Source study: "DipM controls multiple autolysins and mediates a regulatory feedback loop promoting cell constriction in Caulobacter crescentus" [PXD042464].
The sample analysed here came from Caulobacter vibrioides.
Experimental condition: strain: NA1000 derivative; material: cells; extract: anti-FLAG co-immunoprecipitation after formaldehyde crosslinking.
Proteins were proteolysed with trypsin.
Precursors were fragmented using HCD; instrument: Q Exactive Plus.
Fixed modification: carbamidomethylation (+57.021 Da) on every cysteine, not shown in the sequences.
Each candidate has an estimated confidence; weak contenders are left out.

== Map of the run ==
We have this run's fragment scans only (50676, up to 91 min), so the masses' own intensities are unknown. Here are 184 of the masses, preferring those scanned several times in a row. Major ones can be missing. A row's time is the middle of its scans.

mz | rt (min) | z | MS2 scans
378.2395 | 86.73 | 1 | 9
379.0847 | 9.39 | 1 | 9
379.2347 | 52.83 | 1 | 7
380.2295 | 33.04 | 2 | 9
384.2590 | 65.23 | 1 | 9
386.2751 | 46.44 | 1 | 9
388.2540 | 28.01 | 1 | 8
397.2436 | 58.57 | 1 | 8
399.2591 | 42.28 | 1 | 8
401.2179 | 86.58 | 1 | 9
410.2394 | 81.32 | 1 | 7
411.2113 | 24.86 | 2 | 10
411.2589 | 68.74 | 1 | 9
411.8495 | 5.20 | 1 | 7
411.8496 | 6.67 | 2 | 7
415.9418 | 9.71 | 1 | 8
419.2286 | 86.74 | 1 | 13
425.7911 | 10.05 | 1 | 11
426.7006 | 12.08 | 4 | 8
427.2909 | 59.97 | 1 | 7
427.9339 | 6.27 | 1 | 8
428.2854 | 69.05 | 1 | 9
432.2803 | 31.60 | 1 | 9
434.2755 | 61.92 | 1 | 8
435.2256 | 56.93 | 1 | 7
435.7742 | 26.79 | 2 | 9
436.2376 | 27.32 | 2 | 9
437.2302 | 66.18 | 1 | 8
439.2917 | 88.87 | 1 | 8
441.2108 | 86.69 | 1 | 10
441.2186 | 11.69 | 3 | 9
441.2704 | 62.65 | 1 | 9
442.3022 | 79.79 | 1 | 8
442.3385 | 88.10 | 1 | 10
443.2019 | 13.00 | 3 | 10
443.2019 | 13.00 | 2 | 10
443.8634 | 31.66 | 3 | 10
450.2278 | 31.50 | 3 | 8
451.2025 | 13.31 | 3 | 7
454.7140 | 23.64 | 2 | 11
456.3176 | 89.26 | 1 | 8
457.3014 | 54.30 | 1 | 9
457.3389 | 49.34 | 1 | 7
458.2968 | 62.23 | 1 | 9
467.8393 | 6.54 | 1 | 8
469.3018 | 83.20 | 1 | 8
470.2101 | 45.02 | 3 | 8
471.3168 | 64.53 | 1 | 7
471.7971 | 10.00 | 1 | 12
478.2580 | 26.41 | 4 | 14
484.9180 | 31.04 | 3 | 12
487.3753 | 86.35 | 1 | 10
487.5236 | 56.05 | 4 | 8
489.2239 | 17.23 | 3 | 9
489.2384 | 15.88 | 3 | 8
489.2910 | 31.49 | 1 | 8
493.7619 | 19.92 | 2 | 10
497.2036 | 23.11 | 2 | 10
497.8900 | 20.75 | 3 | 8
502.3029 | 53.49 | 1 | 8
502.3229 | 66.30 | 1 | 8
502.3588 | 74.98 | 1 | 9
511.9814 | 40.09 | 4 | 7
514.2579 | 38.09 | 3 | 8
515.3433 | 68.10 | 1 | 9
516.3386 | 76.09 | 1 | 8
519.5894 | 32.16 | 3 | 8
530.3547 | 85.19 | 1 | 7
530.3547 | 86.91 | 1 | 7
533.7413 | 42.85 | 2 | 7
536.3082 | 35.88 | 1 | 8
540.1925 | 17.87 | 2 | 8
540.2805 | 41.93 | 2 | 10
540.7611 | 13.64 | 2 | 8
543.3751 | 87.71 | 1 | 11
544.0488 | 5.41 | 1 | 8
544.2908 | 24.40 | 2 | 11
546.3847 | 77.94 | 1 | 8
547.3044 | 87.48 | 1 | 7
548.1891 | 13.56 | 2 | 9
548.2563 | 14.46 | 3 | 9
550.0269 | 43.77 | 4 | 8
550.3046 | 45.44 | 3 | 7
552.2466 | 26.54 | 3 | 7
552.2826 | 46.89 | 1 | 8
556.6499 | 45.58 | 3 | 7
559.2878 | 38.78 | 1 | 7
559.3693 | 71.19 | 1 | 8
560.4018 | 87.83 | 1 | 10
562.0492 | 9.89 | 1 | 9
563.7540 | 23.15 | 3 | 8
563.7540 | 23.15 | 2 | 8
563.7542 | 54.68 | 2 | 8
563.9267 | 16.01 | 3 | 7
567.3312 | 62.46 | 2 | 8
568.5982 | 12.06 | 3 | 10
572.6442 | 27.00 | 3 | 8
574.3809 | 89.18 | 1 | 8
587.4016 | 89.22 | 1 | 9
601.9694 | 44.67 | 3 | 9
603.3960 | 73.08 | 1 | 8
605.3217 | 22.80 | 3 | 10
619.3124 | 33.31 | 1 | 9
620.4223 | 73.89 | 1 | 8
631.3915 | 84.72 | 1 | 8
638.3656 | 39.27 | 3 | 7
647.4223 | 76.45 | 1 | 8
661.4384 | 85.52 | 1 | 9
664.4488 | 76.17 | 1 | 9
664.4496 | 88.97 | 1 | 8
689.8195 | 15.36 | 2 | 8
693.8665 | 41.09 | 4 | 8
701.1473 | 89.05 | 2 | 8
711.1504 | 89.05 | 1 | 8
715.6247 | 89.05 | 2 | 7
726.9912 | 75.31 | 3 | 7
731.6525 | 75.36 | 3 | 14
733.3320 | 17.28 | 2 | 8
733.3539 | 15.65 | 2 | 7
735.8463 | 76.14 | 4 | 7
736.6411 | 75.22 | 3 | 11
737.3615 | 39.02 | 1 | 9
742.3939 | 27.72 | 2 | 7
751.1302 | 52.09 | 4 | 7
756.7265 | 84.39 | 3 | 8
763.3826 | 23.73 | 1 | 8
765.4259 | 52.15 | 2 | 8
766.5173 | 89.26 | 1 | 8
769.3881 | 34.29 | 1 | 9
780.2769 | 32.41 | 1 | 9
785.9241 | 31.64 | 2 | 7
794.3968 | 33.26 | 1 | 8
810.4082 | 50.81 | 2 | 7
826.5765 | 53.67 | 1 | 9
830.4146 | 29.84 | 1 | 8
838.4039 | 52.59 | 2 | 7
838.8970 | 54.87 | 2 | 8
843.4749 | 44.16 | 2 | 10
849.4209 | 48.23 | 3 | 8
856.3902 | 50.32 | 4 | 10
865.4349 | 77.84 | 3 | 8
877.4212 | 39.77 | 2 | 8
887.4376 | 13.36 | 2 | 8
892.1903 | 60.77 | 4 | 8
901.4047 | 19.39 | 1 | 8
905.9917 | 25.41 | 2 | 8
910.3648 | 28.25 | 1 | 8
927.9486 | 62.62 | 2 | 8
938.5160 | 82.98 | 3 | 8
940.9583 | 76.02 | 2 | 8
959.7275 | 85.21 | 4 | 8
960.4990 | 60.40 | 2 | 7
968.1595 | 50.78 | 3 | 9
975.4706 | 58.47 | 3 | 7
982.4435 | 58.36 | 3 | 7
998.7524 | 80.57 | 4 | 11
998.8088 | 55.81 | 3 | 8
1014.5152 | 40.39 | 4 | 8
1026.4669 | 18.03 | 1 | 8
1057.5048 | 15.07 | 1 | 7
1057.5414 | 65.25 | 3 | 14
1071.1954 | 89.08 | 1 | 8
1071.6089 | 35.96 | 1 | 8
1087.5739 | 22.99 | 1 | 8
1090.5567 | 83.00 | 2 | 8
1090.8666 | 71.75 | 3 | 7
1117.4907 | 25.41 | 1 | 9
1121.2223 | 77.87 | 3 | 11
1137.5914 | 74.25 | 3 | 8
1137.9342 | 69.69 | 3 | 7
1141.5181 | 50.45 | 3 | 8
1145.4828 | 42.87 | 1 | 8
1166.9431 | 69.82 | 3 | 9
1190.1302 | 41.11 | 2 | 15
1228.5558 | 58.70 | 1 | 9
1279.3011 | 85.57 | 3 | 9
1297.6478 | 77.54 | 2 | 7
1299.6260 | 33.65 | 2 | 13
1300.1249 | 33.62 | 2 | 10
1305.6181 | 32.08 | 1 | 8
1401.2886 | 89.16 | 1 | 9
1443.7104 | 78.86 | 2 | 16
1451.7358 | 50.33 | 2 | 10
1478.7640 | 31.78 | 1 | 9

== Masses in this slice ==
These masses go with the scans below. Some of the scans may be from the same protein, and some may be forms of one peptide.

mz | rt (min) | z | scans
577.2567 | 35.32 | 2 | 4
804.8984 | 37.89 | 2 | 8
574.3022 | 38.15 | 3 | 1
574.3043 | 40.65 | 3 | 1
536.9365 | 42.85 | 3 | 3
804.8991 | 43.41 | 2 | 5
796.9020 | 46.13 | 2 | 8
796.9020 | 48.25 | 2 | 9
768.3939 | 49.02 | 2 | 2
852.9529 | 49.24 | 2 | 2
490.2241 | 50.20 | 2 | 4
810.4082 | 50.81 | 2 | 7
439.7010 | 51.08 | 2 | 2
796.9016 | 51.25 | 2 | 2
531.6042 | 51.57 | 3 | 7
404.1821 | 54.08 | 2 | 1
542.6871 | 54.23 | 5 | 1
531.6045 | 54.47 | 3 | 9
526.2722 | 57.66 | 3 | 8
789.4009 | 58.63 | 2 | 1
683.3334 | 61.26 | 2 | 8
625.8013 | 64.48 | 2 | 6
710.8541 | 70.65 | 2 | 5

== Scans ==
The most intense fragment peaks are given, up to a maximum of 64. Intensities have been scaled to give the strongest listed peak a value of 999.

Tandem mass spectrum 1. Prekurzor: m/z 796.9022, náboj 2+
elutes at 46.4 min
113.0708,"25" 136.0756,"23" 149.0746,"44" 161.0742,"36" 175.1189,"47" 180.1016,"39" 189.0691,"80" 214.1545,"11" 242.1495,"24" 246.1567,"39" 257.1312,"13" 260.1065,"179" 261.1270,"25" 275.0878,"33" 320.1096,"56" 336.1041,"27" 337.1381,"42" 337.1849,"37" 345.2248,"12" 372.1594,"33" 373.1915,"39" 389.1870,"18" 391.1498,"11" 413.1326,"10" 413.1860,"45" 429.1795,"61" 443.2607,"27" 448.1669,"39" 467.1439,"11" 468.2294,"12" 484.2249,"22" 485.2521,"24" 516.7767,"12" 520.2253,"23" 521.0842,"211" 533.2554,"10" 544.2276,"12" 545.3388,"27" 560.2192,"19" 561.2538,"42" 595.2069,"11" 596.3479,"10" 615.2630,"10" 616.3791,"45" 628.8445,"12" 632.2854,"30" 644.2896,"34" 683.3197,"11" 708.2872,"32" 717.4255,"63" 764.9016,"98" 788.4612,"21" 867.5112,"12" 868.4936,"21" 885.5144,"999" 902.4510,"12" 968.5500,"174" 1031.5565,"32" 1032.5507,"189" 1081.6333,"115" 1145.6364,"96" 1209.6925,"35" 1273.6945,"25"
Annotated peaks:
- y1 +R, 175.1189
- y2 +A, 246.1567
- y3 +V, 345.2248
- y5 +SL, 545.3388
- y6 +A, 616.3791
- y7 +T, 717.4255
- y8 +A, 788.4612
- y9 +P, 885.5144
- y9++, 443.2607
- y10 +M[+15.9949], 1032.5507
- y10++, 516.7767
- y11 +L, 1145.6364
- y12 +Q, 1273.6945
- b2 +GM, 189.0691
- b3 +M, 320.1096
- b4 +Q, 448.1669
- b5 +L, 561.2538
- b6 +M[+15.9949], 708.2872
- y9-H2O, 867.5112
- y9-NH3, 868.4936
- y10-CH4SO, 968.5500
- y11-CH4SO, 1081.6333
- y12-CH4SO, 1209.6925
- b5-NH3, 544.2276
- b6-CH4SO, 644.2896
- a2, 161.0742
- a5, 533.2554
- parent-CH4SO++, 764.9016
- internal-QL-CO, 214.1545
- internal-QL, 242.1495
- internal-MQ, 260.1065
- internal-LM[+15.9949], 261.1270
- internal-MQL, 373.1915
- internal-QLM[+15.9949], 389.1870
- internal-MMQ, 391.1498
- internal-MQLM[+15.9949], 520.2253
Rank 1: GMMQLM[+15.9949]PATASLVAR, probability 0.99
Protein: Soluble lytic murein transglycosylase SdpA (sdpA, A0A0H3C7P1)

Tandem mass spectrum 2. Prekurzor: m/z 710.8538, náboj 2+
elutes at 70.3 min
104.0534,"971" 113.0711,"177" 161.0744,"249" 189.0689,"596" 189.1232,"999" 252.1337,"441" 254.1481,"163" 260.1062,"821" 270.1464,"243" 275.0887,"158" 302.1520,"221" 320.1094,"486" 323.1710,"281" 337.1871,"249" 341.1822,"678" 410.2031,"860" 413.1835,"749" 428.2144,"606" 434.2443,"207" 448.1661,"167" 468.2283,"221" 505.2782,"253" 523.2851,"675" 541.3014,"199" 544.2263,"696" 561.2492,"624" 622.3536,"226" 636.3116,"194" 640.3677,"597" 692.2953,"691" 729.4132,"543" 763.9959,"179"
Relative to scan 1, this peptide measures about 172.10 Da lighter. The peaks in common include scan 1's b2, b3, b4 and b5.
Annotated peaks:
- y2 +VA, 189.1232
- y8, 729.4132
- b2 +GM, 189.0689
- b3 +M, 320.1094
- b4 +Q, 448.1661
- b5 +L, 561.2492
- b6 +M, 692.2953
- b5-NH3, 544.2263
- a2, 161.0744
- internal-PAT-H2O, 252.1337
- internal-MQ, 260.1062
- internal-PAT, 270.1464
- internal-PATA, 341.1822
- internal-PATAS, 428.2144
- internal-PATASL, 541.3014
- imm. M, 104.0534
Rank 1: GMMQLMPATASLVA, probability 0.90
Protein: Soluble lytic murein transglycosylase SdpA (sdpA, A0A0H3C7P1)

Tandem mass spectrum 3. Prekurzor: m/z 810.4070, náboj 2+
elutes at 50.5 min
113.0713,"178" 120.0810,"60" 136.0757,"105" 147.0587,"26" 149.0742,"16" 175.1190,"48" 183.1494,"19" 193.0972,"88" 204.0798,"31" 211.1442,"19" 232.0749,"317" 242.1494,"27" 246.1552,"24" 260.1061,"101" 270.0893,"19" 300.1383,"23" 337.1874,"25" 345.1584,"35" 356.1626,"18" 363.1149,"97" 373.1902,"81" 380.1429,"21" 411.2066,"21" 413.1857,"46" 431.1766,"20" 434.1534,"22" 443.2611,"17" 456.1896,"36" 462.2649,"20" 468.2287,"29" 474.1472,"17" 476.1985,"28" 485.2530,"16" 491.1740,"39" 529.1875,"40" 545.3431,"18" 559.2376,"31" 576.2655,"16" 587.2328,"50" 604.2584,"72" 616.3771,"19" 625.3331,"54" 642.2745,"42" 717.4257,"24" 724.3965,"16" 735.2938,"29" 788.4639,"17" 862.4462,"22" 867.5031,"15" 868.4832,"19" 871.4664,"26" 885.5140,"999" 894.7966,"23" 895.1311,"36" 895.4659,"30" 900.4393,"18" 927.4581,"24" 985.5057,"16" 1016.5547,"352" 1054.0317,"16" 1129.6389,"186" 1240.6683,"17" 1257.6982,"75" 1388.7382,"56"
Relative to scan 1, the neutral mass is about 27.01 Da heavier. Recurring here: that scan's y1, y2, y5, y6, y7, y8, y9 and y9++. Moved by the same mass: that scan's b6 to 735.2938.
Annotated peaks:
- y1 +R, 175.1190
- y2 +A, 246.1552
- y5 +SLV, 545.3431
- y6 +A, 616.3771
- y7 +T, 717.4257
- y8 +A, 788.4639
- y9 +P, 885.5140
- y9++, 443.2611
- y10 +M, 1016.5547
- y11 +L, 1129.6389
- y12 +Q, 1257.6982
- y13 +M, 1388.7382
- b2 +[+43.0058]-GM, 232.0749
- b3 +M, 363.1149
- b4 +Q, 491.1740
- b5 +L, 604.2584
- b6 +M, 735.2938
- y9-H2O, 867.5031
- y9-NH3, 868.4832
- y12-NH3, 1240.6683
- b4-NH3, 474.1472
- b5-NH3, 587.2328
- a2, 204.0798
- a5, 576.2655
- internal-QL, 242.1494
- internal-MQ, 260.1061
- internal-MPA, 300.1383
- internal-MQL, 373.1902
Rank 1: [+43.0058]-GMMQLMPATASLVAR, probability 0.80 / anything else, probability 0.20
Protein: Soluble lytic murein transglycosylase SdpA (sdpA, A0A0H3C7P1), if the peptide is right

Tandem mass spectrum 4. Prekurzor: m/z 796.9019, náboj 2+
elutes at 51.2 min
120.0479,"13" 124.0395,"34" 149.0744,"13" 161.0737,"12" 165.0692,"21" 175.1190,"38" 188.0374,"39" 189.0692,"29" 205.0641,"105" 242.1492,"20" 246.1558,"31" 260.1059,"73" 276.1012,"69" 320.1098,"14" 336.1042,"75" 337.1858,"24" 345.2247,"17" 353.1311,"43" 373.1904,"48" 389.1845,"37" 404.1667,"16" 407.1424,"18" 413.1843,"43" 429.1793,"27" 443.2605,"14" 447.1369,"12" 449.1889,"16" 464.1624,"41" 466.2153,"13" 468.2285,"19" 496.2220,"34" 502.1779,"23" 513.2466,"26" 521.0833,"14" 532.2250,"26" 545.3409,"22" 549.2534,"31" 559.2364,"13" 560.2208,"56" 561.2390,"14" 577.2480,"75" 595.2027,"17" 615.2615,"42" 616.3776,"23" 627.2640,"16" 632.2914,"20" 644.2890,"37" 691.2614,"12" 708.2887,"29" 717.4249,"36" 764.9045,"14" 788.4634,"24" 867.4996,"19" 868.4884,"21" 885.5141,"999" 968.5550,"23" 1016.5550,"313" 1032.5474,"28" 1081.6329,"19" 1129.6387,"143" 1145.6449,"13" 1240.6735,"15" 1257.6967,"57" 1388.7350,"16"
Same precursor as scan 1, but 5 min later. A modification may sit on another residue here, which would move the fragments between the two sites. Shared peaks include scan 1's y2, y3, y5, y6, y7, y8, y9 and y9++.
Annotated peaks:
- y1 +R, 175.1190
- y2 +A, 246.1558
- y3 +V, 345.2247
- y5 +SL, 545.3409
- y6 +A, 616.3776
- y7 +T, 717.4249
- y8 +A, 788.4634
- y9 +P, 885.5141
- y9++, 443.2605
- y10 +M, 1016.5550
- y11 +L, 1129.6387
- y12 +Q, 1257.6967
- y13 +M, 1388.7350
- b2 +GM[+15.9949], 205.0641
- b3 +M, 336.1042
- b4 +Q, 464.1624
- b5 +L, 577.2480
- b6 +M, 708.2887
- y9-H2O, 867.4996
- y9-NH3, 868.4884
- y12-NH3, 1240.6735
- b4-NH3, 447.1369
- b5-CH4SO, 513.2466
- b5-H2O, 559.2364
- b5-NH3, 560.2208
- b6-CH4SO, 644.2890
- b6-NH3, 691.2614
- a5, 549.2534
- parent-CH4SO++, 764.9045
- internal-QL, 242.1492
- internal-MQ, 260.1059
- internal-MQL, 373.1904
- internal-M[+15.9949]MQ, 407.1424
Rank 1: GM[+15.9949]MQLMPATASLVAR, probability 0.98
Protein: Soluble lytic murein transglycosylase SdpA (sdpA, A0A0H3C7P1)

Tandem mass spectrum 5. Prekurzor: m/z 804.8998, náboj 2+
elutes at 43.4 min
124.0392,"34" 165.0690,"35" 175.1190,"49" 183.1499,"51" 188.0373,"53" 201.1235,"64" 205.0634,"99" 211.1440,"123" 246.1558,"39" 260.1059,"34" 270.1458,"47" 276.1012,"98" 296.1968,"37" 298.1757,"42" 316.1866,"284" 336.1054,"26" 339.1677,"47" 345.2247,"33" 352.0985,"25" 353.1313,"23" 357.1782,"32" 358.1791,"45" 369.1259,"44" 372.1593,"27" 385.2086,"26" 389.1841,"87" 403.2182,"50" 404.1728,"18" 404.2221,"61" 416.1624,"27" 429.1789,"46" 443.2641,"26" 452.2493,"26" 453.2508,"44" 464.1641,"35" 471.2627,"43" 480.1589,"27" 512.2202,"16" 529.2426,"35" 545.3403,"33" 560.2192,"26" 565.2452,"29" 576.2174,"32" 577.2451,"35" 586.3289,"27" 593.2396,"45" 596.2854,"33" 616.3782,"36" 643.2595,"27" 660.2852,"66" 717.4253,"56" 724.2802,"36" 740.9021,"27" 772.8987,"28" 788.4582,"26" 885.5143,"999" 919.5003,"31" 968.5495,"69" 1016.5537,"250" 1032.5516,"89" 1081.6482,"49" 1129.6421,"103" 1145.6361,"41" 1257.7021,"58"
Against scan 1, this peptide measures about 16.00 Da heavier. The peaks in common include that scan's y2, y3, y5, y6, y7, y8, y9 and y9++. Moved by the same mass: scan 1's b2 to 205.0634, b6 to 724.2802.
Annotated peaks:
- y1 +R, 175.1190
- y2 +A, 246.1558
- y3 +V, 345.2247
- y5 +SL, 545.3403
- y6 +A, 616.3782
- y7 +T, 717.4253
- y8 +A, 788.4582
- y9 +P, 885.5143
- y9++, 443.2641
- y10 +M, 1016.5537
- y11 +L, 1129.6421
- y12 +Q, 1257.7021
- b2 +GM[+15.9949], 205.0634
- b3 +M[+15.9949], 352.0985
- b4 +Q, 480.1589
- b5 +L, 593.2396
- b6 +M, 724.2802
- b4-CH4SO, 416.1624
- b5-CH4SO, 529.2426
- b5-NH3, 576.2174
- b6-CH4SO, 660.2852
- a5, 565.2452
- parent-CH4SO++, 772.8987
- internal-SL, 201.1235
- internal-PAT, 270.1458
- internal-M[+15.9949]Q, 276.1012
- internal-M[+15.9949]QL, 389.1841
Rank 1: GM[+15.9949]M[+15.9949]QLMPATASLVAR, probability 0.98
Protein: Soluble lytic murein transglycosylase SdpA (sdpA, A0A0H3C7P1)

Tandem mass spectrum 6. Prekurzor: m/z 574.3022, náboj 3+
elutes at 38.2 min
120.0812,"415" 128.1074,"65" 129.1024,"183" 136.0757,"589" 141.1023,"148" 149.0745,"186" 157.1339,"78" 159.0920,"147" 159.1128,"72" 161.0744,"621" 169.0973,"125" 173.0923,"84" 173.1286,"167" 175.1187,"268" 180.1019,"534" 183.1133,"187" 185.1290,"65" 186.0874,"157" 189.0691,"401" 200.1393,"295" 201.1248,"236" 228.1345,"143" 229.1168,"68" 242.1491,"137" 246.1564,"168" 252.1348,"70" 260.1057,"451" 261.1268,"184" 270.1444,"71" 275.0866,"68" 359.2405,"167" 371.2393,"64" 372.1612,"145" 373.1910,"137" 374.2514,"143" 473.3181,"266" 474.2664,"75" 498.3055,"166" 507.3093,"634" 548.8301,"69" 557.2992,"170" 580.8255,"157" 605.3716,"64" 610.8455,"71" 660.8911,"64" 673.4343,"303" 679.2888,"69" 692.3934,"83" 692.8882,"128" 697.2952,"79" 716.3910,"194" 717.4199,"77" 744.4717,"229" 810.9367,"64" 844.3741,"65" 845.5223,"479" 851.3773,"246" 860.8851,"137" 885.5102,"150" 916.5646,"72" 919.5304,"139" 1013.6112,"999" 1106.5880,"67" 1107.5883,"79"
Compared with scan 1, the neutral mass is about 128.09 Da heavier. Shared peaks include scan 1's b2. Moved by the same mass: scan 1's y2 to 374.2514 (y3 here), y3 to 473.3181 (y4 here), y5 to 673.4343 (y6 here), y6 to 744.4717 (y7 here), y7 to 845.5223 (y8 here).
Annotated peaks:
- y3 +ARK, 374.2514
- y4 +V, 473.3181
- y6 +SL, 673.4343
- y7 +A, 744.4717
- y8 +T, 845.5223
- y9 +A, 916.5646
- y10 +P, 1013.6112
- y10++, 507.3093
- y11++ +M[+15.9949], 580.8255
- b2 +GM, 189.0691
- y1-H2O, 129.1024
- y10-H2O++, 498.3055
- y11-CH4SO++, 548.8301
- y13-H2O++, 692.3934
- y13-NH3++, 692.8882
- a2, 161.0744
- internal-PAT-H2O, 252.1348
- internal-PAT, 270.1444
- internal-MQL, 373.1910
Rank 1: GMMQLM[+15.9949]PATASLVARK, probability 0.95
Protein: Soluble lytic murein transglycosylase SdpA (sdpA, A0A0H3C7P1)

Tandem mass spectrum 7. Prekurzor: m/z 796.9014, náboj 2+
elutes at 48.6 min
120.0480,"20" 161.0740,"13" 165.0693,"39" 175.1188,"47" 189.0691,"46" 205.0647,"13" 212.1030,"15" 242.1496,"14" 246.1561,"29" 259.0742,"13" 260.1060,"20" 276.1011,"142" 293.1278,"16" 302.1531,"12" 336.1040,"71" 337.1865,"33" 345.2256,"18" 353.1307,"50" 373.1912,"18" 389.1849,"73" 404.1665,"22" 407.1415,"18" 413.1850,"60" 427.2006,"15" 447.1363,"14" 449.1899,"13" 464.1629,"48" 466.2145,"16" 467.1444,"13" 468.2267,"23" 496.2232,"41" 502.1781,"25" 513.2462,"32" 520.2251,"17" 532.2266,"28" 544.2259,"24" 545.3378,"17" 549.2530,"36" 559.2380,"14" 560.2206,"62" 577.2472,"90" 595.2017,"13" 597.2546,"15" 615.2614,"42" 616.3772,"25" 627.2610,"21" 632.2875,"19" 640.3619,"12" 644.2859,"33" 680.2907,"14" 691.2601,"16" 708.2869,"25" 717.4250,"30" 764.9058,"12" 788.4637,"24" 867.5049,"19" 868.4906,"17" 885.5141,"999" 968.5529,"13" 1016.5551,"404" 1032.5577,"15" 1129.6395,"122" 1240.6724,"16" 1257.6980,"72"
Same precursor as scan 4, but 3 min earlier. A modification may sit on another residue here, which would move the fragments between the two sites. Shared peaks include that scan's y5, y6, y7, y8, y9, y10, y11 and y12.
Annotated peaks:
- y1 +R, 175.1188
- y2 +A, 246.1561
- y3 +V, 345.2256
- y5 +SL, 545.3378
- y6 +A, 616.3772
- y7 +T, 717.4250
- y8 +A, 788.4637
- y9 +P, 885.5141
- y10 +M, 1016.5551
- y11 +L, 1129.6395
- y12 +Q, 1257.6980
- b2 +GM, 189.0691
- b3 +M[+15.9949], 336.1040
- b4 +Q, 464.1629
- b5 +L, 577.2472
- b6 +M, 708.2869
- y9-H2O, 867.5049
- y9-NH3, 868.4906
- y12-NH3, 1240.6724
- b4-NH3, 447.1363
- b5-CH4SO, 513.2462
- b5-H2O, 559.2380
- b5-NH3, 560.2206
- b6-CH4SO, 644.2859
- b6-NH3, 691.2601
- a2, 161.0740
- a5, 549.2530
- a6, 680.2907
- parent-CH4SO++, 764.9058
- internal-QL, 242.1496
- internal-M[+15.9949]Q, 276.1011
- internal-QLM, 373.1912
- internal-M[+15.9949]QL, 389.1849
- internal-MM[+15.9949]Q, 407.1415
- internal-MM[+15.9949]QL, 520.2251
Rank 1: GMM[+15.9949]QLMPATASLVAR, probability 0.75 / GM[+15.9949]MQLMPATASLVAR, probability 0.25
Protein: Soluble lytic murein transglycosylase SdpA (sdpA, A0A0H3C7P1)

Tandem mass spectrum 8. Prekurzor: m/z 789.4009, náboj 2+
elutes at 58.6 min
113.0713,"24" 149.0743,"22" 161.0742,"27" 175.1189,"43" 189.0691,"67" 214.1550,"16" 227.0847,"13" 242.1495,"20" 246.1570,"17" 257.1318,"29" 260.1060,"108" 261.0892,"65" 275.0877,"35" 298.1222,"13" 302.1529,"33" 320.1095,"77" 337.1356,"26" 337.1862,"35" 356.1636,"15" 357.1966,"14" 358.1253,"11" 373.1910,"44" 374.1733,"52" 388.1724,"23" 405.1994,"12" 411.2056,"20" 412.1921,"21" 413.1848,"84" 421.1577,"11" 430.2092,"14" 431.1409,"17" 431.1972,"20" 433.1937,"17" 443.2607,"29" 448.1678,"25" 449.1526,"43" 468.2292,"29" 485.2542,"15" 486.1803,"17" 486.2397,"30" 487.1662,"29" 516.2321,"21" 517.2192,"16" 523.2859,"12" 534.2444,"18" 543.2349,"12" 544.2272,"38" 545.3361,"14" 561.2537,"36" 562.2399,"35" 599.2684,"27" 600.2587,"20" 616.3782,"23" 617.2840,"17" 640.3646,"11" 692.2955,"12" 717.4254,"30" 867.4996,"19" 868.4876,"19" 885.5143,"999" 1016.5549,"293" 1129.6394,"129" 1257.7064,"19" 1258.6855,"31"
Annotated peaks:
- y1 +R, 175.1189
- y2 +A, 246.1570
- y5 +SLV, 545.3361
- y6 +A, 616.3782
- y7 +T, 717.4254
- y9 +PA, 885.5143
- y9++, 443.2607
- y10 +M, 1016.5549
- y11 +L, 1129.6394
- y12 +Q, 1257.7064
- b2 +GM, 189.0691
- b3 +M, 320.1095
- b4 +Q, 448.1678
- b5 +L, 561.2537
- b6 +M, 692.2955
- y9-H2O, 867.4996
- y9-NH3, 868.4876
- b4-NH3, 431.1409
- b5-NH3, 544.2272
- a2, 161.0742
- internal-QL-CO, 214.1550
- internal-QL, 242.1495
- internal-MQ, 260.1060
- internal-MQL, 373.1910
Rank 1: GMMQLMPATASLVAR selected as M+1, probability 0.85 / anything else, probability 0.15
Protein: Soluble lytic murein transglycosylase SdpA (sdpA, A0A0H3C7P1)

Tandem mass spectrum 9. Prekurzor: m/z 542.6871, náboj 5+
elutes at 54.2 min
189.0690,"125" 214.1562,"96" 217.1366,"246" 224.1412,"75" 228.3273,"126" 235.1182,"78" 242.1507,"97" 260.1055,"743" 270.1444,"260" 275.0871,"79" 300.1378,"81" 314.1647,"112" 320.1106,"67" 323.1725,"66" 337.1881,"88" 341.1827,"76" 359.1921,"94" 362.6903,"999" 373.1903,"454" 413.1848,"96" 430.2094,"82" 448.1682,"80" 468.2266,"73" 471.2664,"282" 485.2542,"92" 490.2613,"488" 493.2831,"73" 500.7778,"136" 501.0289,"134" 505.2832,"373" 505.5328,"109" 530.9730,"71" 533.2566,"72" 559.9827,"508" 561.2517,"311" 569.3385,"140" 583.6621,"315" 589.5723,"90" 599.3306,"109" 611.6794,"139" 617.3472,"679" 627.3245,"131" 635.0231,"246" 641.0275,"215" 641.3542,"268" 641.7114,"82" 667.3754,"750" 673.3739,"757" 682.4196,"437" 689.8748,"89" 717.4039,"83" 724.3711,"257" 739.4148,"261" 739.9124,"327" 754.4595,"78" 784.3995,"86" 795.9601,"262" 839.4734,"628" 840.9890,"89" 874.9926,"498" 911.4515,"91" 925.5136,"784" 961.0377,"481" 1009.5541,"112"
Compared with scan 2, the neutral mass is about 1288.71 Da heavier. The peaks in common include scan 2's b2, b3, b4 and b5.
Annotated peaks:
- y4, 490.2613
- y5 +H, 627.3245
- y5++, 314.1647
- y6 +P, 724.3711
- y6++, 362.6903
- y12++, 689.8748
- y13++ +V, 739.4148
- y13+++, 493.2831
- y14++ +L, 795.9601
- y14+++, 530.9730
- y15++ +S, 839.4734
- y15+++, 559.9827
- y16++ +A, 874.9926
- y16+++, 583.6621
- y17++ +T, 925.5136
- y17+++, 617.3472
- y18++ +A, 961.0377
- y18+++, 641.0275
- y19++ +P, 1009.5541
- y19+++, 673.3739
- b2 +GM, 189.0690
- b3 +M, 320.1106
- b4 +Q, 448.1682
- b5 +L, 561.2517
- a5, 533.2566
- internal-QL-CO, 214.1562
- internal-PH, 235.1182
- internal-QL, 242.1507
- internal-MQ, 260.1055
- internal-PAT, 270.1444
- internal-MPA, 300.1378
- internal-PATA, 341.1827
- internal-MQL, 373.1903
- y13++ isotope, 739.9124
Rank 1: GMMQLMPATASLVARKLGEPHSIDR, probability 0.99
Protein: Soluble lytic murein transglycosylase SdpA (sdpA, A0A0H3C7P1)

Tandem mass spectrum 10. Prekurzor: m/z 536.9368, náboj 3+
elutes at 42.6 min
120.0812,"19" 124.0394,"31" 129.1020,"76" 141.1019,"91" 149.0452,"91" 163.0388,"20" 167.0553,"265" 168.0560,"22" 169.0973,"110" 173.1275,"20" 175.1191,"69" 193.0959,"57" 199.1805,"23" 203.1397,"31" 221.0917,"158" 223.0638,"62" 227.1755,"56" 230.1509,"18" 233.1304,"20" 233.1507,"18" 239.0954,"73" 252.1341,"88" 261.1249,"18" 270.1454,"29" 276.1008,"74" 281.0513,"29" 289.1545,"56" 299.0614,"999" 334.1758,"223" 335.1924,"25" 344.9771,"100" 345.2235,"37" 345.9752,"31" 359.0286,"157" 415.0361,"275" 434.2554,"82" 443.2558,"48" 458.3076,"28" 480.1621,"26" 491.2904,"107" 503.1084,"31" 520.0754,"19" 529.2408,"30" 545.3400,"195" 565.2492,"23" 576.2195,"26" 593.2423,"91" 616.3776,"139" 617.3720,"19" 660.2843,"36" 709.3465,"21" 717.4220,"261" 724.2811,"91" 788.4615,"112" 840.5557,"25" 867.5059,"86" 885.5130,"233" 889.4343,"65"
Same neutral mass as scan 5, in a different charge state. The peaks in common include scan 5's y1, y3, y5, y6, y7, y8, y9 and y9++.
Annotated peaks:
- y1 +R, 175.1191
- y3 +VA, 345.2235
- y4 +L, 458.3076
- y5 +S, 545.3400
- y6 +A, 616.3776
- y7 +T, 717.4220
- y8 +A, 788.4615
- y9 +P, 885.5130
- y9++, 443.2558
- b4, 480.1621
- b5 +L, 593.2423
- b6 +M, 724.2811
- y9-H2O, 867.5059
- y9-H2O++, 434.2554
- b5-CH4SO, 529.2408
- b5-NH3, 576.2195
- b6-CH4SO, 660.2843
- a5, 565.2492
- internal-PAT-H2O, 252.1341
- internal-PAT, 270.1454
Rank 1: GM[+15.9949]M[+15.9949]QLMPATASLVAR, probability 0.99
Protein: Soluble lytic murein transglycosylase SdpA (sdpA, A0A0H3C7P1)

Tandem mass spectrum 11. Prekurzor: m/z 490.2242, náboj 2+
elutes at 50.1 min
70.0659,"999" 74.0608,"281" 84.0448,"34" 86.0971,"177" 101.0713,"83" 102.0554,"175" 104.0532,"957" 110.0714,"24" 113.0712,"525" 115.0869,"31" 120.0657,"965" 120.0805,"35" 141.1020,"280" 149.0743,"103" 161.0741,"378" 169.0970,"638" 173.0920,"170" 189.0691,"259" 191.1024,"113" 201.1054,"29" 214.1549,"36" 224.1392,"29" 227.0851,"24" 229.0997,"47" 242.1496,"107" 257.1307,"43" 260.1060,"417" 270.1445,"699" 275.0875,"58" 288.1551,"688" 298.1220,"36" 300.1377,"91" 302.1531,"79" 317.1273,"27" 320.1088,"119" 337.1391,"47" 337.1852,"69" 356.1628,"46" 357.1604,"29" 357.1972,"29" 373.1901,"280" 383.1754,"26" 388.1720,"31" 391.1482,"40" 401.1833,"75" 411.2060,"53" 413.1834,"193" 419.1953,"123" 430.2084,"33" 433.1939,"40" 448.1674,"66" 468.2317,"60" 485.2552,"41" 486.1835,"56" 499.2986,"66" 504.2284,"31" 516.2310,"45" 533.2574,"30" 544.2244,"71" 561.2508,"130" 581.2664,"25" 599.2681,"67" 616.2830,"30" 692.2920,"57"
Against scan 2, the neutral mass is about 441.26 Da lighter. Shared peaks include scan 2's b2, b3, b4, b5 and b6. Shifted by that mass: scan 2's y8 to 288.1551 (y3 here).
Annotated peaks:
- y1 +T, 120.0657
- y2 +A, 191.1024
- y3 +P, 288.1551
- y4 +M, 419.1953
- b2 +GM, 189.0691
- b3 +M, 320.1088
- b4 +Q, 448.1674
- b5 +L, 561.2508
- b6 +M, 692.2920
- y1-H2O, 102.0554
- y2-H2O, 173.0920
- y3-H2O, 270.1445
- y4-H2O, 401.1833
- b5-NH3, 544.2244
- a2, 161.0741
- a5, 533.2574
- internal-PA-CO, 141.1020
- internal-PA, 169.0970
- internal-MP-CO, 201.1054
- internal-QL-CO, 214.1549
- internal-MP, 229.0997
- internal-QL, 242.1496
- internal-MQ, 260.1060
- internal-MPA, 300.1377
- internal-MQL, 373.1901
- internal-MMQ, 391.1482
- internal-MMQL, 504.2284
- imm. P, 70.0659
- imm. T, 74.0608
- imm. Q-NH3, 84.0448
- imm. L/I, 86.0971
- imm. Q, 101.0713
- imm. M, 104.0532
Rank 1: GMMQLMPAT, probability 0.99
Protein: Soluble lytic murein transglycosylase SdpA (sdpA, A0A0H3C7P1)

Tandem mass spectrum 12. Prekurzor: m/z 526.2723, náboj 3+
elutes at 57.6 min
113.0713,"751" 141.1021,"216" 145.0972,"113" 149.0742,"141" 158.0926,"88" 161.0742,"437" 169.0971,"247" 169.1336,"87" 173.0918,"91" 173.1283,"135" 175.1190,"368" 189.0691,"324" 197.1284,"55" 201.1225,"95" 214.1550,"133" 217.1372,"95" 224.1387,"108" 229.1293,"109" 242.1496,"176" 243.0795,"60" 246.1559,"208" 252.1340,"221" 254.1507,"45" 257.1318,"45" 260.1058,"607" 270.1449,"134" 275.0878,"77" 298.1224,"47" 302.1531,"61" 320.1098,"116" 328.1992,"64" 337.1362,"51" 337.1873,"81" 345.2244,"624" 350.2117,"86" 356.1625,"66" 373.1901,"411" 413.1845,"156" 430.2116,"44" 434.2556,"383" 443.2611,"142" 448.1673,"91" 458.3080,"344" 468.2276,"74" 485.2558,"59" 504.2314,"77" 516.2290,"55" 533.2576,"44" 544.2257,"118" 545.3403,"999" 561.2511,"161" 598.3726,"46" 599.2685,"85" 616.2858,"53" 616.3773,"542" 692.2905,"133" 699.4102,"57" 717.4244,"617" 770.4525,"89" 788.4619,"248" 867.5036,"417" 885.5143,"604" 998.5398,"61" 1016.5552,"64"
Relative to scan 4, the neutral mass is about 15.99 Da lighter. Recurring here: that scan's y3, y5, y6, y7, y8, y9, y9++ and y10. Shifted by that mass: scan 4's b2 to 189.0691, b3 to 320.1098, b4 to 448.1673, b5 to 561.2511, b6 to 692.2905.
Annotated peaks:
- y1 +R, 175.1190
- y2 +A, 246.1559
- y3 +V, 345.2244
- y4 +L, 458.3080
- y5 +S, 545.3403
- y6 +A, 616.3773
- y7 +T, 717.4244
- y8 +A, 788.4619
- y9 +P, 885.5143
- y9++, 443.2611
- y10 +M, 1016.5552
- b2 +GM, 189.0691
- b3 +M, 320.1098
- b4 +Q, 448.1673
- b5 +L, 561.2511
- b6 +M, 692.2905
- y1-NH3, 158.0926
- y2-NH3, 229.1293
- y3-NH3, 328.1992
- y6-H2O, 598.3726
- y7-H2O, 699.4102
- y7-H2O++, 350.2117
- y8-H2O, 770.4525
- y9-H2O, 867.5036
- y9-H2O++, 434.2556
- y10-H2O, 998.5398
- b5-NH3, 544.2257
- a2, 161.0742
- a5, 533.2576
- internal-PA-CO, 141.1021
- internal-AT-CO, 145.0972
- internal-PA, 169.0971
- internal-AT, 173.0918
- internal-SL-CO, 173.1283
- internal-SL, 201.1225
- internal-QL-CO, 214.1550
- internal-QL, 242.1496
- internal-PAT-H2O, 252.1340
- internal-MQ, 260.1058
- internal-PAT, 270.1449
- internal-MQL, 373.1901
- internal-MMQL, 504.2314
Rank 1: GMMQLMPATASLVAR, probability 0.99
Protein: Soluble lytic murein transglycosylase SdpA (sdpA, A0A0H3C7P1)

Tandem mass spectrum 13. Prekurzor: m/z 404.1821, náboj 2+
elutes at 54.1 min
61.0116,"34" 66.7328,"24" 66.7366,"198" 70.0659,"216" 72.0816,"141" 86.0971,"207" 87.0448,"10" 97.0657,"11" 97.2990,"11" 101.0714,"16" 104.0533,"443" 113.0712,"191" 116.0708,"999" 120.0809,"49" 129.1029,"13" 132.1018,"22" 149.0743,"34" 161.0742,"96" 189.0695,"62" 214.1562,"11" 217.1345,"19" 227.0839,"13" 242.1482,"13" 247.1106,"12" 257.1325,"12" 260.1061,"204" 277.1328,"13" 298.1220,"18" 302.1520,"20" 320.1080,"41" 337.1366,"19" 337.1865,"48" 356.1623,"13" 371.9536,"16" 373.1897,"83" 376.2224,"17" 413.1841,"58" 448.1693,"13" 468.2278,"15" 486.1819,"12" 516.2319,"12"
Relative to scan 11, this peptide measures about 172.08 Da lighter. Shared peaks include that scan's b2, b3 and b4. Shifted by that mass: scan 11's y3 to 116.0708 (y1 here), y4 to 247.1106 (y2 here).
Annotated peaks:
- y1 +P, 116.0708
- y2 +M, 247.1106
- b2 +GM, 189.0695
- b3 +M, 320.1080
- b4 +Q, 448.1693
- a2, 161.0742
- internal-QL-CO, 214.1562
- internal-QL, 242.1482
- internal-MQ, 260.1061
- internal-MQL, 373.1897
- imm. P, 70.0659
- imm. L/I, 86.0971
- imm. Q, 101.0714
- imm. M, 104.0533
Rank 1: GMMQLMP, probability 0.95
Protein: Soluble lytic murein transglycosylase SdpA (sdpA, A0A0H3C7P1)

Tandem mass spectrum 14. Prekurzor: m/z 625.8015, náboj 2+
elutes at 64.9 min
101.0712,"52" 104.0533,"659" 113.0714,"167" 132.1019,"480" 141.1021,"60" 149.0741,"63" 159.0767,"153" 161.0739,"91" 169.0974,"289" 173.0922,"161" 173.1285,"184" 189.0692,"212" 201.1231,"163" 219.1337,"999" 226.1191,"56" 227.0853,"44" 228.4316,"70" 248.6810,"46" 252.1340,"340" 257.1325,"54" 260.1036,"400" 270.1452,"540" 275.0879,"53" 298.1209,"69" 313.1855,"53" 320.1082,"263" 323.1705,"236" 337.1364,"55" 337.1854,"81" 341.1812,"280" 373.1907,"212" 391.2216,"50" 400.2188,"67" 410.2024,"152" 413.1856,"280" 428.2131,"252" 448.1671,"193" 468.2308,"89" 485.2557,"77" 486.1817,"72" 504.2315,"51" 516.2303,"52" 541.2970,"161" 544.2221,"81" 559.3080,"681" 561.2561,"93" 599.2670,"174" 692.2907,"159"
Relative to scan 2, the neutral mass is about 170.10 Da lighter. The peaks in common include that scan's b2, b3, b4, b5 and b6. Shifted by that mass: that scan's y8 to 559.3080 (y6 here).
Annotated peaks:
- y1 +L, 132.1019
- y2 +S, 219.1337
- y4 +TA, 391.2216
- y6 +PA, 559.3080
- b2 +GM, 189.0692
- b3 +M, 320.1082
- b4 +Q, 448.1671
- b5 +L, 561.2561
- b6 +M, 692.2907
- y2-H2O, 201.1231
- y6-H2O, 541.2970
- b5-NH3, 544.2221
- a2, 161.0739
- internal-PA-CO, 141.1021
- internal-AS, 159.0767
- internal-PA, 169.0974
- internal-AT, 173.0922
- internal-PAT-H2O, 252.1340
- internal-MQ, 260.1036
- internal-PAT, 270.1452
- internal-PATA, 341.1812
- internal-MQL, 373.1907
- internal-PATAS, 428.2131
- internal-MMQL, 504.2315
- imm. Q, 101.0712
- imm. M, 104.0533
Rank 1: GMMQLMPATASL, probability 0.99
Protein: Soluble lytic murein transglycosylase SdpA (sdpA, A0A0H3C7P1)

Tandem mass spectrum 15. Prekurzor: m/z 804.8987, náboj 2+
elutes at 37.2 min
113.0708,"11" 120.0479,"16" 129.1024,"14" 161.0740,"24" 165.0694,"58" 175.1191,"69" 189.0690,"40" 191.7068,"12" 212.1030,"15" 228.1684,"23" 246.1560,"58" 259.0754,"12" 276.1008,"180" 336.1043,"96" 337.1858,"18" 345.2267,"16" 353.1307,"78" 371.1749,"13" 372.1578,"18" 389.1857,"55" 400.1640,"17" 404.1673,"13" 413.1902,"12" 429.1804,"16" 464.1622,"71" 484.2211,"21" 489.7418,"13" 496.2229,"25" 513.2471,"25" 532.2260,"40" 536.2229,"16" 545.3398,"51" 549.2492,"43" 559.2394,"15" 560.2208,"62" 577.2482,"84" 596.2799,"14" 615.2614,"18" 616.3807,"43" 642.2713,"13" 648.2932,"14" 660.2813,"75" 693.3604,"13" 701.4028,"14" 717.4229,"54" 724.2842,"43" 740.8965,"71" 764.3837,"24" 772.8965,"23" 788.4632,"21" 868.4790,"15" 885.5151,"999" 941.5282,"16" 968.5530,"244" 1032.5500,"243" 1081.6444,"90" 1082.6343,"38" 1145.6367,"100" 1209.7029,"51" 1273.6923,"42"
The same precursor as scan 5, but 6 min earlier. A modification may sit on another residue here, which would move the fragments between the two sites. The peaks in common include scan 5's y1, y2, y3, y5, y6, y7, y8 and y9.
Annotated peaks:
- y1 +R, 175.1191
- y2 +A, 246.1560
- y3 +V, 345.2267
- y5 +SL, 545.3398
- y6 +A, 616.3807
- y7 +T, 717.4229
- y8 +A, 788.4632
- y9 +P, 885.5151
- y10 +M[+15.9949], 1032.5500
- y11 +L, 1145.6367
- y12 +Q, 1273.6923
- b2 +GM, 189.0690
- b3 +M[+15.9949], 336.1043
- b4 +Q, 464.1622
- b5 +L, 577.2482
- b6 +M[+15.9949], 724.2842
- y10-CH4SO, 968.5530
- y12-CH4SO, 1209.7029
- b4-CH4SO, 400.1640
- b5-CH4SO, 513.2471
- b5-H2O, 559.2394
- b5-NH3, 560.2208
- b6-CH4SO, 660.2813
- a2, 161.0740
- a5, 549.2492
- parent-CH4SO++, 772.8965
- internal-M[+15.9949]Q, 276.1008
- internal-M[+15.9949]QL, 389.1857
- internal-M[+15.9949]QLM[+15.9949], 536.2229
Rank 1: GMM[+15.9949]QLM[+15.9949]PATASLVAR, probability 0.95
Protein: Soluble lytic murein transglycosylase SdpA (sdpA, A0A0H3C7P1)

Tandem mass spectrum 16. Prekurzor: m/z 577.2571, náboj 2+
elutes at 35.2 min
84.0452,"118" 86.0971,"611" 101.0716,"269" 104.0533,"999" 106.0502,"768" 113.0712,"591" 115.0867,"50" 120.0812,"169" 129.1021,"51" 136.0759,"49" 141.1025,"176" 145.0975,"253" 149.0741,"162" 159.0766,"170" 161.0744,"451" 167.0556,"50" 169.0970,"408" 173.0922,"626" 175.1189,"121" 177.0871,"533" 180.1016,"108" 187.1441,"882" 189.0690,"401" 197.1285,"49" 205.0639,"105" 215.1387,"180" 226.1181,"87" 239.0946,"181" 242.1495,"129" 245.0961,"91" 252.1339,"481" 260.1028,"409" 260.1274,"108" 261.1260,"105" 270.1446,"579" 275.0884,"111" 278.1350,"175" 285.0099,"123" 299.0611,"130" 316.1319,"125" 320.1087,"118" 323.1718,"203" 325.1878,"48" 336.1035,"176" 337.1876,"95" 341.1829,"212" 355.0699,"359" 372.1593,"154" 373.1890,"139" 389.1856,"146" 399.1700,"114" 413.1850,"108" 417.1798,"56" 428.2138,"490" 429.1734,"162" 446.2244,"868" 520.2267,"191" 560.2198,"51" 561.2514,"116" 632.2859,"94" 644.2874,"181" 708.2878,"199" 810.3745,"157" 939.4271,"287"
Annotated peaks:
- y1 +S, 106.0502
- y2 +A, 177.0871
- y3 +T, 278.1350
- y5 +PA, 446.2244
- b2 +GM, 189.0690
- b3 +M[+15.9949], 336.1035
- b6 +QLM, 708.2878
- y2-H2O, 159.0766
- y3-H2O, 260.1274
- y5-H2O, 428.2138
- b5-NH3, 560.2198
- b6-CH4SO, 644.2874
- a2, 161.0744
- internal-PAT-H2O, 252.1339
- internal-PAT, 270.1446
- internal-PATA, 341.1829
- internal-QLM, 373.1890
- internal-M[+15.9949]QL, 389.1856
- internal-MM[+15.9949]QL, 520.2267
- imm. Q-NH3, 84.0452
- imm. L/I, 86.0971
- imm. Q, 101.0716
- imm. M, 104.0533
Rank 1: GMM[+15.9949]QLMPATAS, probability 0.50 / GMMQLM[+15.9949]PATAS, probability 0.30 / GM[+15.9949]MQLMPATAS, probability 0.20
Protein: Soluble lytic murein transglycosylase SdpA (sdpA, A0A0H3C7P1)

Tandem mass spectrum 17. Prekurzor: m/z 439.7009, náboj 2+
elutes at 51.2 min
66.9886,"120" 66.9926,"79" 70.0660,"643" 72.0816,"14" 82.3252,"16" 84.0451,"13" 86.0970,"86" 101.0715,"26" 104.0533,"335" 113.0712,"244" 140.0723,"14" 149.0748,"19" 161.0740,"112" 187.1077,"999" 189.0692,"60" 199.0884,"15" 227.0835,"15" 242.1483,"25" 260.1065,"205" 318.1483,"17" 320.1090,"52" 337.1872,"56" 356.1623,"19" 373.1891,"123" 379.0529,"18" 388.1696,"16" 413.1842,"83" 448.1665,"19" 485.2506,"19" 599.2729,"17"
Relative to scan 13, this peptide measures about 71.04 Da heavier. Recurring here: scan 13's b2, b3 and b4. Moved by the same mass: scan 13's y1 to 187.1077 (y2 here), y2 to 318.1483 (y3 here).
Annotated peaks:
- y2 +PA, 187.1077
- y3 +M, 318.1483
- b2 +GM, 189.0692
- b3 +M, 320.1090
- b4 +Q, 448.1665
- a2, 161.0740
- internal-QL, 242.1483
- internal-MQ, 260.1065
- internal-MQL, 373.1891
- imm. P, 70.0660
- imm. Q-NH3, 84.0451
- imm. L/I, 86.0970
- imm. Q, 101.0715
- imm. M, 104.0533
Rank 1: GMMQLMPA, probability 0.98
Protein: Soluble lytic murein transglycosylase SdpA (sdpA, A0A0H3C7P1)

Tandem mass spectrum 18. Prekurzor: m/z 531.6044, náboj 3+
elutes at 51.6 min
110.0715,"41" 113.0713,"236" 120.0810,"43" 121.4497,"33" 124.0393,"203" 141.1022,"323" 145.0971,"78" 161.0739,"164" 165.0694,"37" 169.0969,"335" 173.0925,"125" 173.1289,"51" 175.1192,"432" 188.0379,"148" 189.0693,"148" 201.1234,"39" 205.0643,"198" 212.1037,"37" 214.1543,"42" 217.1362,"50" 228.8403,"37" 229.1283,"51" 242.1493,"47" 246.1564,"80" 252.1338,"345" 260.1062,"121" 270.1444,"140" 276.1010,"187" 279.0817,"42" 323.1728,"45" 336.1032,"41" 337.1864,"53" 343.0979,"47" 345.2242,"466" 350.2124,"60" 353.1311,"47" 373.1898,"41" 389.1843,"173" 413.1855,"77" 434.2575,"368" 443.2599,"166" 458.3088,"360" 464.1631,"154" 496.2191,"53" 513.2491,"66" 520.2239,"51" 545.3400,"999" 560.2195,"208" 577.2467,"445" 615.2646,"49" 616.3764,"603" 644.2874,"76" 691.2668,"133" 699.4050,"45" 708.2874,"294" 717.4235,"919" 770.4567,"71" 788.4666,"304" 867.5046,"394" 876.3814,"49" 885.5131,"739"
The same neutral mass as scan 1, in a different charge state, but 5 min later. A modification may sit on another residue here, which would move the fragments between the two sites. Recurring here: scan 1's y2, y3, y5, y6, y7, y8, y9 and y9++.
Annotated peaks:
- y1 +R, 175.1192
- y2 +A, 246.1564
- y3 +V, 345.2242
- y4 +L, 458.3088
- y5 +S, 545.3400
- y6 +A, 616.3764
- y7 +T, 717.4235
- y8 +A, 788.4666
- y9 +P, 885.5131
- y9++, 443.2599
- b2 +GM[+15.9949], 205.0643
- b3 +M, 336.1032
- b4 +Q, 464.1631
- b5 +L, 577.2467
- b6 +M, 708.2874
- b8 +PA, 876.3814
- y2-NH3, 229.1283
- y7-H2O++, 350.2124
- y8-H2O, 770.4567
- y9-H2O, 867.5046
- y9-H2O++, 434.2575
- b5-CH4SO, 513.2491
- b5-NH3, 560.2195
- b6-CH4SO, 644.2874
- b6-NH3, 691.2668
- internal-PA-CO, 141.1022
- internal-AT-CO, 145.0971
- internal-PA, 169.0969
- internal-AT, 173.0925
- internal-SL-CO, 173.1289
- internal-SL, 201.1234
- internal-QL-CO, 214.1543
- internal-QL, 242.1493
- internal-PAT-H2O, 252.1338
- internal-MQ, 260.1062
- internal-PAT, 270.1444
- internal-M[+15.9949]M, 279.0817
- internal-MQL, 373.1898
- internal-M[+15.9949]MQL, 520.2239
Rank 1: GM[+15.9949]MQLMPATASLVAR, probability 0.80 / GMM[+15.9949]QLMPATASLVAR, probability 0.15
Protein: Soluble lytic murein transglycosylase SdpA (sdpA, A0A0H3C7P1)

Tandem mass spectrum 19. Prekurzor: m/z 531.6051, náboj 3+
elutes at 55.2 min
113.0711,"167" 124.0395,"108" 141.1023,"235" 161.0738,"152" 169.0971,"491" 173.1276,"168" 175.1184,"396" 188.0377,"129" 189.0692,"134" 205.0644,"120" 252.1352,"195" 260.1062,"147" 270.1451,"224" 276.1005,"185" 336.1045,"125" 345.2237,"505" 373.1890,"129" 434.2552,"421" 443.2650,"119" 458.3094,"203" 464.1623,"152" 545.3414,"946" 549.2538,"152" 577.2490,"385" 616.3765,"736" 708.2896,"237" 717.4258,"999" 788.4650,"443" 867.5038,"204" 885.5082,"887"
Same neutral mass as scan 1, at another charge, but 9 min later. A modification may sit on another residue here, which would move the fragments between the two sites. The peaks in common include scan 1's y1, y3, y5, y6, y7, y8, y9 and y9++.
Annotated peaks:
- y1 +R, 175.1184
- y3 +VA, 345.2237
- y4 +L, 458.3094
- y5 +S, 545.3414
- y6 +A, 616.3765
- y7 +T, 717.4258
- y8 +A, 788.4650
- y9 +P, 885.5082
- y9++, 443.2650
- b2 +GM[+15.9949], 205.0644
- b3 +M, 336.1045
- b4 +Q, 464.1623
- b5 +L, 577.2490
- b6 +M, 708.2896
- y9-H2O, 867.5038
- y9-H2O++, 434.2552
- a5, 549.2538
- internal-PA-CO, 141.1023
- internal-PA, 169.0971
- internal-PAT-H2O, 252.1352
- internal-MQ, 260.1062
- internal-PAT, 270.1451
- internal-MQL, 373.1890
Rank 1: GM[+15.9949]MQLMPATASLVAR, probability 0.75 / GMM[+15.9949]QLMPATASLVAR, probability 0.20
Protein: Soluble lytic murein transglycosylase SdpA (sdpA, A0A0H3C7P1)

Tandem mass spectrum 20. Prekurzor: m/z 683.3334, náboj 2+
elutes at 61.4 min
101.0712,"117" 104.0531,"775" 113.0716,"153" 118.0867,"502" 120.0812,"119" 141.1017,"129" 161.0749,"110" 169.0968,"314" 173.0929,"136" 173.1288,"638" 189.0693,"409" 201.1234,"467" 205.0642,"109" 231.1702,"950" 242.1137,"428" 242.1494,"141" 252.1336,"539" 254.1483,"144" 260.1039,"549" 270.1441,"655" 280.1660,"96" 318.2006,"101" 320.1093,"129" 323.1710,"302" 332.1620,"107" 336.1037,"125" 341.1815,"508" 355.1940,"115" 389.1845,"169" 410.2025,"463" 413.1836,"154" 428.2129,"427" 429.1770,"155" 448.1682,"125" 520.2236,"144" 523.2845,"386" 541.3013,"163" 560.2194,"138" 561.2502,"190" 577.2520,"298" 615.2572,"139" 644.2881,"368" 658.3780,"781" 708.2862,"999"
Relative to scan 4, the neutral mass is about 227.14 Da lighter. The peaks in common include that scan's b6. Shifted by that mass: scan 4's y3 to 118.0867 (y1 here), y5 to 318.2006 (y3 here), y9 to 658.3780 (y7 here).
Annotated peaks:
- y1 +V, 118.0867
- y2 +L, 231.1702
- y3 +S, 318.2006
- y7, 658.3780
- b2 +GM, 189.0693
- b3 +M, 320.1093
- b4 +Q, 448.1682
- b5 +L, 561.2502
- b6 +M[+15.9949], 708.2862
- b6-CH4SO, 644.2881
- a2, 161.0749
- internal-PAT-H2O, 252.1336
- internal-PAT, 270.1441
- internal-PATA, 341.1815
- internal-QLM[+15.9949], 389.1845
- internal-PATAS, 428.2129
- internal-MQLM[+15.9949], 520.2236
- internal-PATASL, 541.3013
- imm. Q, 101.0712
- imm. M, 104.0531
Rank 1: GMMQLM[+15.9949]PATASLV, probability 0.80 / GMM[+15.9949]QLMPATASLV, probability 0.10 / GM[+15.9949]MQLMPATASLV, probability 0.05
Protein: Soluble lytic murein transglycosylase SdpA (sdpA, A0A0H3C7P1)

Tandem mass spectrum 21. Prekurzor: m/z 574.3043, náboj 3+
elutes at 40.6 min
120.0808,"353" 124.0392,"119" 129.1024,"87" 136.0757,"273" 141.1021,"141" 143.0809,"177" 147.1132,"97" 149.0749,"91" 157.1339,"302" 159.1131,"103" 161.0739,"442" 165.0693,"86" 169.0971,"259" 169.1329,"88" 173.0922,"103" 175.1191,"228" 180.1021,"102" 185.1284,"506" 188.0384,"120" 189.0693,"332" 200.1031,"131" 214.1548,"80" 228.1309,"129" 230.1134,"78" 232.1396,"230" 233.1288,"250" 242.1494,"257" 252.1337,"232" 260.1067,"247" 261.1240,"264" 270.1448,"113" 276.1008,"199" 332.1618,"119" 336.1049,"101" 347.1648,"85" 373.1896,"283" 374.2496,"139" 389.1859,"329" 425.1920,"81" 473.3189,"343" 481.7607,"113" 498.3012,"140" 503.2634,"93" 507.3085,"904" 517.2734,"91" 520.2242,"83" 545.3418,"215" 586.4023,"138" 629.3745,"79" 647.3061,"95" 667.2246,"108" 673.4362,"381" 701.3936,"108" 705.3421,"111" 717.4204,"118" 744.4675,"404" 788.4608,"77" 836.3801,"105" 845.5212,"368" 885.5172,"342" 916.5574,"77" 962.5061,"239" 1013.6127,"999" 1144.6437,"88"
The same precursor as scan 6, but 2 min later. A modification may sit on another residue here, which would move the fragments between the two sites. Recurring here: that scan's y3, y4, y6, y7, y8, y9, y10 and y10++.
Annotated peaks:
- y1 +K, 147.1132
- y3 +AR, 374.2496
- y4 +V, 473.3189
- y5 +L, 586.4023
- y6 +S, 673.4362
- y7 +A, 744.4675
- y8 +T, 845.5212
- y9 +A, 916.5574
- y10 +P, 1013.6127
- y10++, 507.3085
- y11 +M, 1144.6437
- y12++ +L, 629.3745
- b2 +GM, 189.0693
- b3 +M[+15.9949], 336.1049
- y1-H2O, 129.1024
- y10-H2O++, 498.3012
- a2, 161.0739
- internal-PAT-H2O, 252.1337
- internal-PAT, 270.1448
- internal-QLM, 373.1896
- internal-M[+15.9949]QL, 389.1859
- internal-MM[+15.9949]QL, 520.2242
Rank 1: GMM[+15.9949]QLMPATASLVARK, probability 0.90 / GM[+15.9949]MQLMPATASLVARK, probability 0.10
Protein: Soluble lytic murein transglycosylase SdpA (sdpA, A0A0H3C7P1)

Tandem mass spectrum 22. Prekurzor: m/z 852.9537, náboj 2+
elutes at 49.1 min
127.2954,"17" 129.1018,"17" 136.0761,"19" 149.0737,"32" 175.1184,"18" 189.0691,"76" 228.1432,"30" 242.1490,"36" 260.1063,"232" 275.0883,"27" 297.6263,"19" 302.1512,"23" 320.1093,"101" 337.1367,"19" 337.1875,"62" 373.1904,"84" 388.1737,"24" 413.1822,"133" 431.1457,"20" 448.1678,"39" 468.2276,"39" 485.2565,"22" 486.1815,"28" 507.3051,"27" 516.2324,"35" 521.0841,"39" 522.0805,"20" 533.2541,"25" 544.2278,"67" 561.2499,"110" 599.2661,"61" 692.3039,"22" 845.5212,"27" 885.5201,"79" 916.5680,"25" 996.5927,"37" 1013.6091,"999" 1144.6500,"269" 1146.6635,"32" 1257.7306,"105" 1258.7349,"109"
Compared with scan 6, this peptide measures about 15.99 Da lighter. Shared peaks include that scan's b2, y8, y9, y10 and y10++.
Annotated peaks:
- y8, 845.5212
- y9 +A, 916.5680
- y10 +P, 1013.6091
- y10++, 507.3051
- y11 +M, 1144.6500
- y12 +L, 1257.7306
- b2 +GM, 189.0691
- b3 +M, 320.1093
- b4 +Q, 448.1678
- b5 +L, 561.2499
- y1-H2O, 129.1018
- y10-NH3, 996.5927
- b4-NH3, 431.1457
- b5-NH3, 544.2278
- a5, 533.2541
- internal-AR, 228.1432
- internal-QL, 242.1490
- internal-MQ, 260.1063
- internal-MQL, 373.1904
- y12 isotope, 1258.7349
Rank 1: GMMQLMPATASLVARK, probability 0.90
Protein: Soluble lytic murein transglycosylase SdpA (sdpA, A0A0H3C7P1)

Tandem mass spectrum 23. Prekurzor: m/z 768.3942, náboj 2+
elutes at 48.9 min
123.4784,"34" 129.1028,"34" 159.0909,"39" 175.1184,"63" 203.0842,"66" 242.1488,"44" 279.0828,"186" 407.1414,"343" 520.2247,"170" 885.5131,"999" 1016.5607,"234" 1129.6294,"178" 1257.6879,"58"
Annotated peaks:
- y1 +R, 175.1184
- y9, 885.5131
- y10 +M, 1016.5607
- y11 +L, 1129.6294
- y12 +Q, 1257.6879
- b2 +MM[+15.9949], 279.0828
- b3 +Q, 407.1414
- b4 +L, 520.2247
- internal-QL, 242.1488
Rank 1: MM[+15.9949]QLMPATASLVAR, probability 0.45 / M[+15.9949]MQLMPATASLVAR, probability 0.45
Protein: Soluble lytic murein transglycosylase SdpA (sdpA, A0A0H3C7P1)

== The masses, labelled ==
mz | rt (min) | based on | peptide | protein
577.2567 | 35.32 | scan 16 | GMM[+15.9949]QLMPATAS (site uncertain) | sdpA
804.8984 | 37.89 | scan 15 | GMM[+15.9949]QLM[+15.9949]PATASLVAR | sdpA
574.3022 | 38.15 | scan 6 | GMMQLM[+15.9949]PATASLVARK | sdpA
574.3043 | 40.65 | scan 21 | GMM[+15.9949]QLMPATASLVARK (site uncertain) | sdpA
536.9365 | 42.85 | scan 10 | GM[+15.9949]M[+15.9949]QLMPATASLVAR | sdpA
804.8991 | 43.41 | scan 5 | GM[+15.9949]M[+15.9949]QLMPATASLVAR | sdpA
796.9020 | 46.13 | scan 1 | GMMQLM[+15.9949]PATASLVAR | sdpA
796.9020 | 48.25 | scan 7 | GMM[+15.9949]QLMPATASLVAR (site uncertain) | sdpA
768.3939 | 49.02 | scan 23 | MM[+15.9949]QLMPATASLVAR (site uncertain) | sdpA
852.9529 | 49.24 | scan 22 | GMMQLMPATASLVARK | sdpA
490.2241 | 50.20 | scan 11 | GMMQLMPAT | sdpA
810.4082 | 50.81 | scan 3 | [+43.0058]-GMMQLMPATASLVAR (uncertain) | sdpA, if the peptide is right
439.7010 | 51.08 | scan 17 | GMMQLMPA | sdpA
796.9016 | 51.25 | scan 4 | GM[+15.9949]MQLMPATASLVAR | sdpA
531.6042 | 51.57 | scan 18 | GM[+15.9949]MQLMPATASLVAR (site uncertain) | sdpA
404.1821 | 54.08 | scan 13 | GMMQLMP | sdpA
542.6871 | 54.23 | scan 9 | GMMQLMPATASLVARKLGEPHSIDR | sdpA
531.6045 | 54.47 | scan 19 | GM[+15.9949]MQLMPATASLVAR (site uncertain) | sdpA
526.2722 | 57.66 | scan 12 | GMMQLMPATASLVAR | sdpA
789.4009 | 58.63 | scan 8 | GMMQLMPATASLVAR selected as M+1 | sdpA
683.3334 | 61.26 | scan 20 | GMMQLM[+15.9949]PATASLV (site uncertain) | sdpA
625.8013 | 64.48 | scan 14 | GMMQLMPATASL | sdpA
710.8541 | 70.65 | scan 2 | GMMQLMPATASLVA | sdpA

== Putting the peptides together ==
- Scans 1, 2, 4, 5, 6, 7, 8, 9, 10, 11, 12, 13, 14, 15, 16, 17, 18, 19, 20, 21, 22 and 23: 11 peptides of Soluble lytic murein transglycosylase SdpA (sdpA, A0A0H3C7P1). These scans cover residues 554-578 of its 699 residues. Scan 3 may belong here too.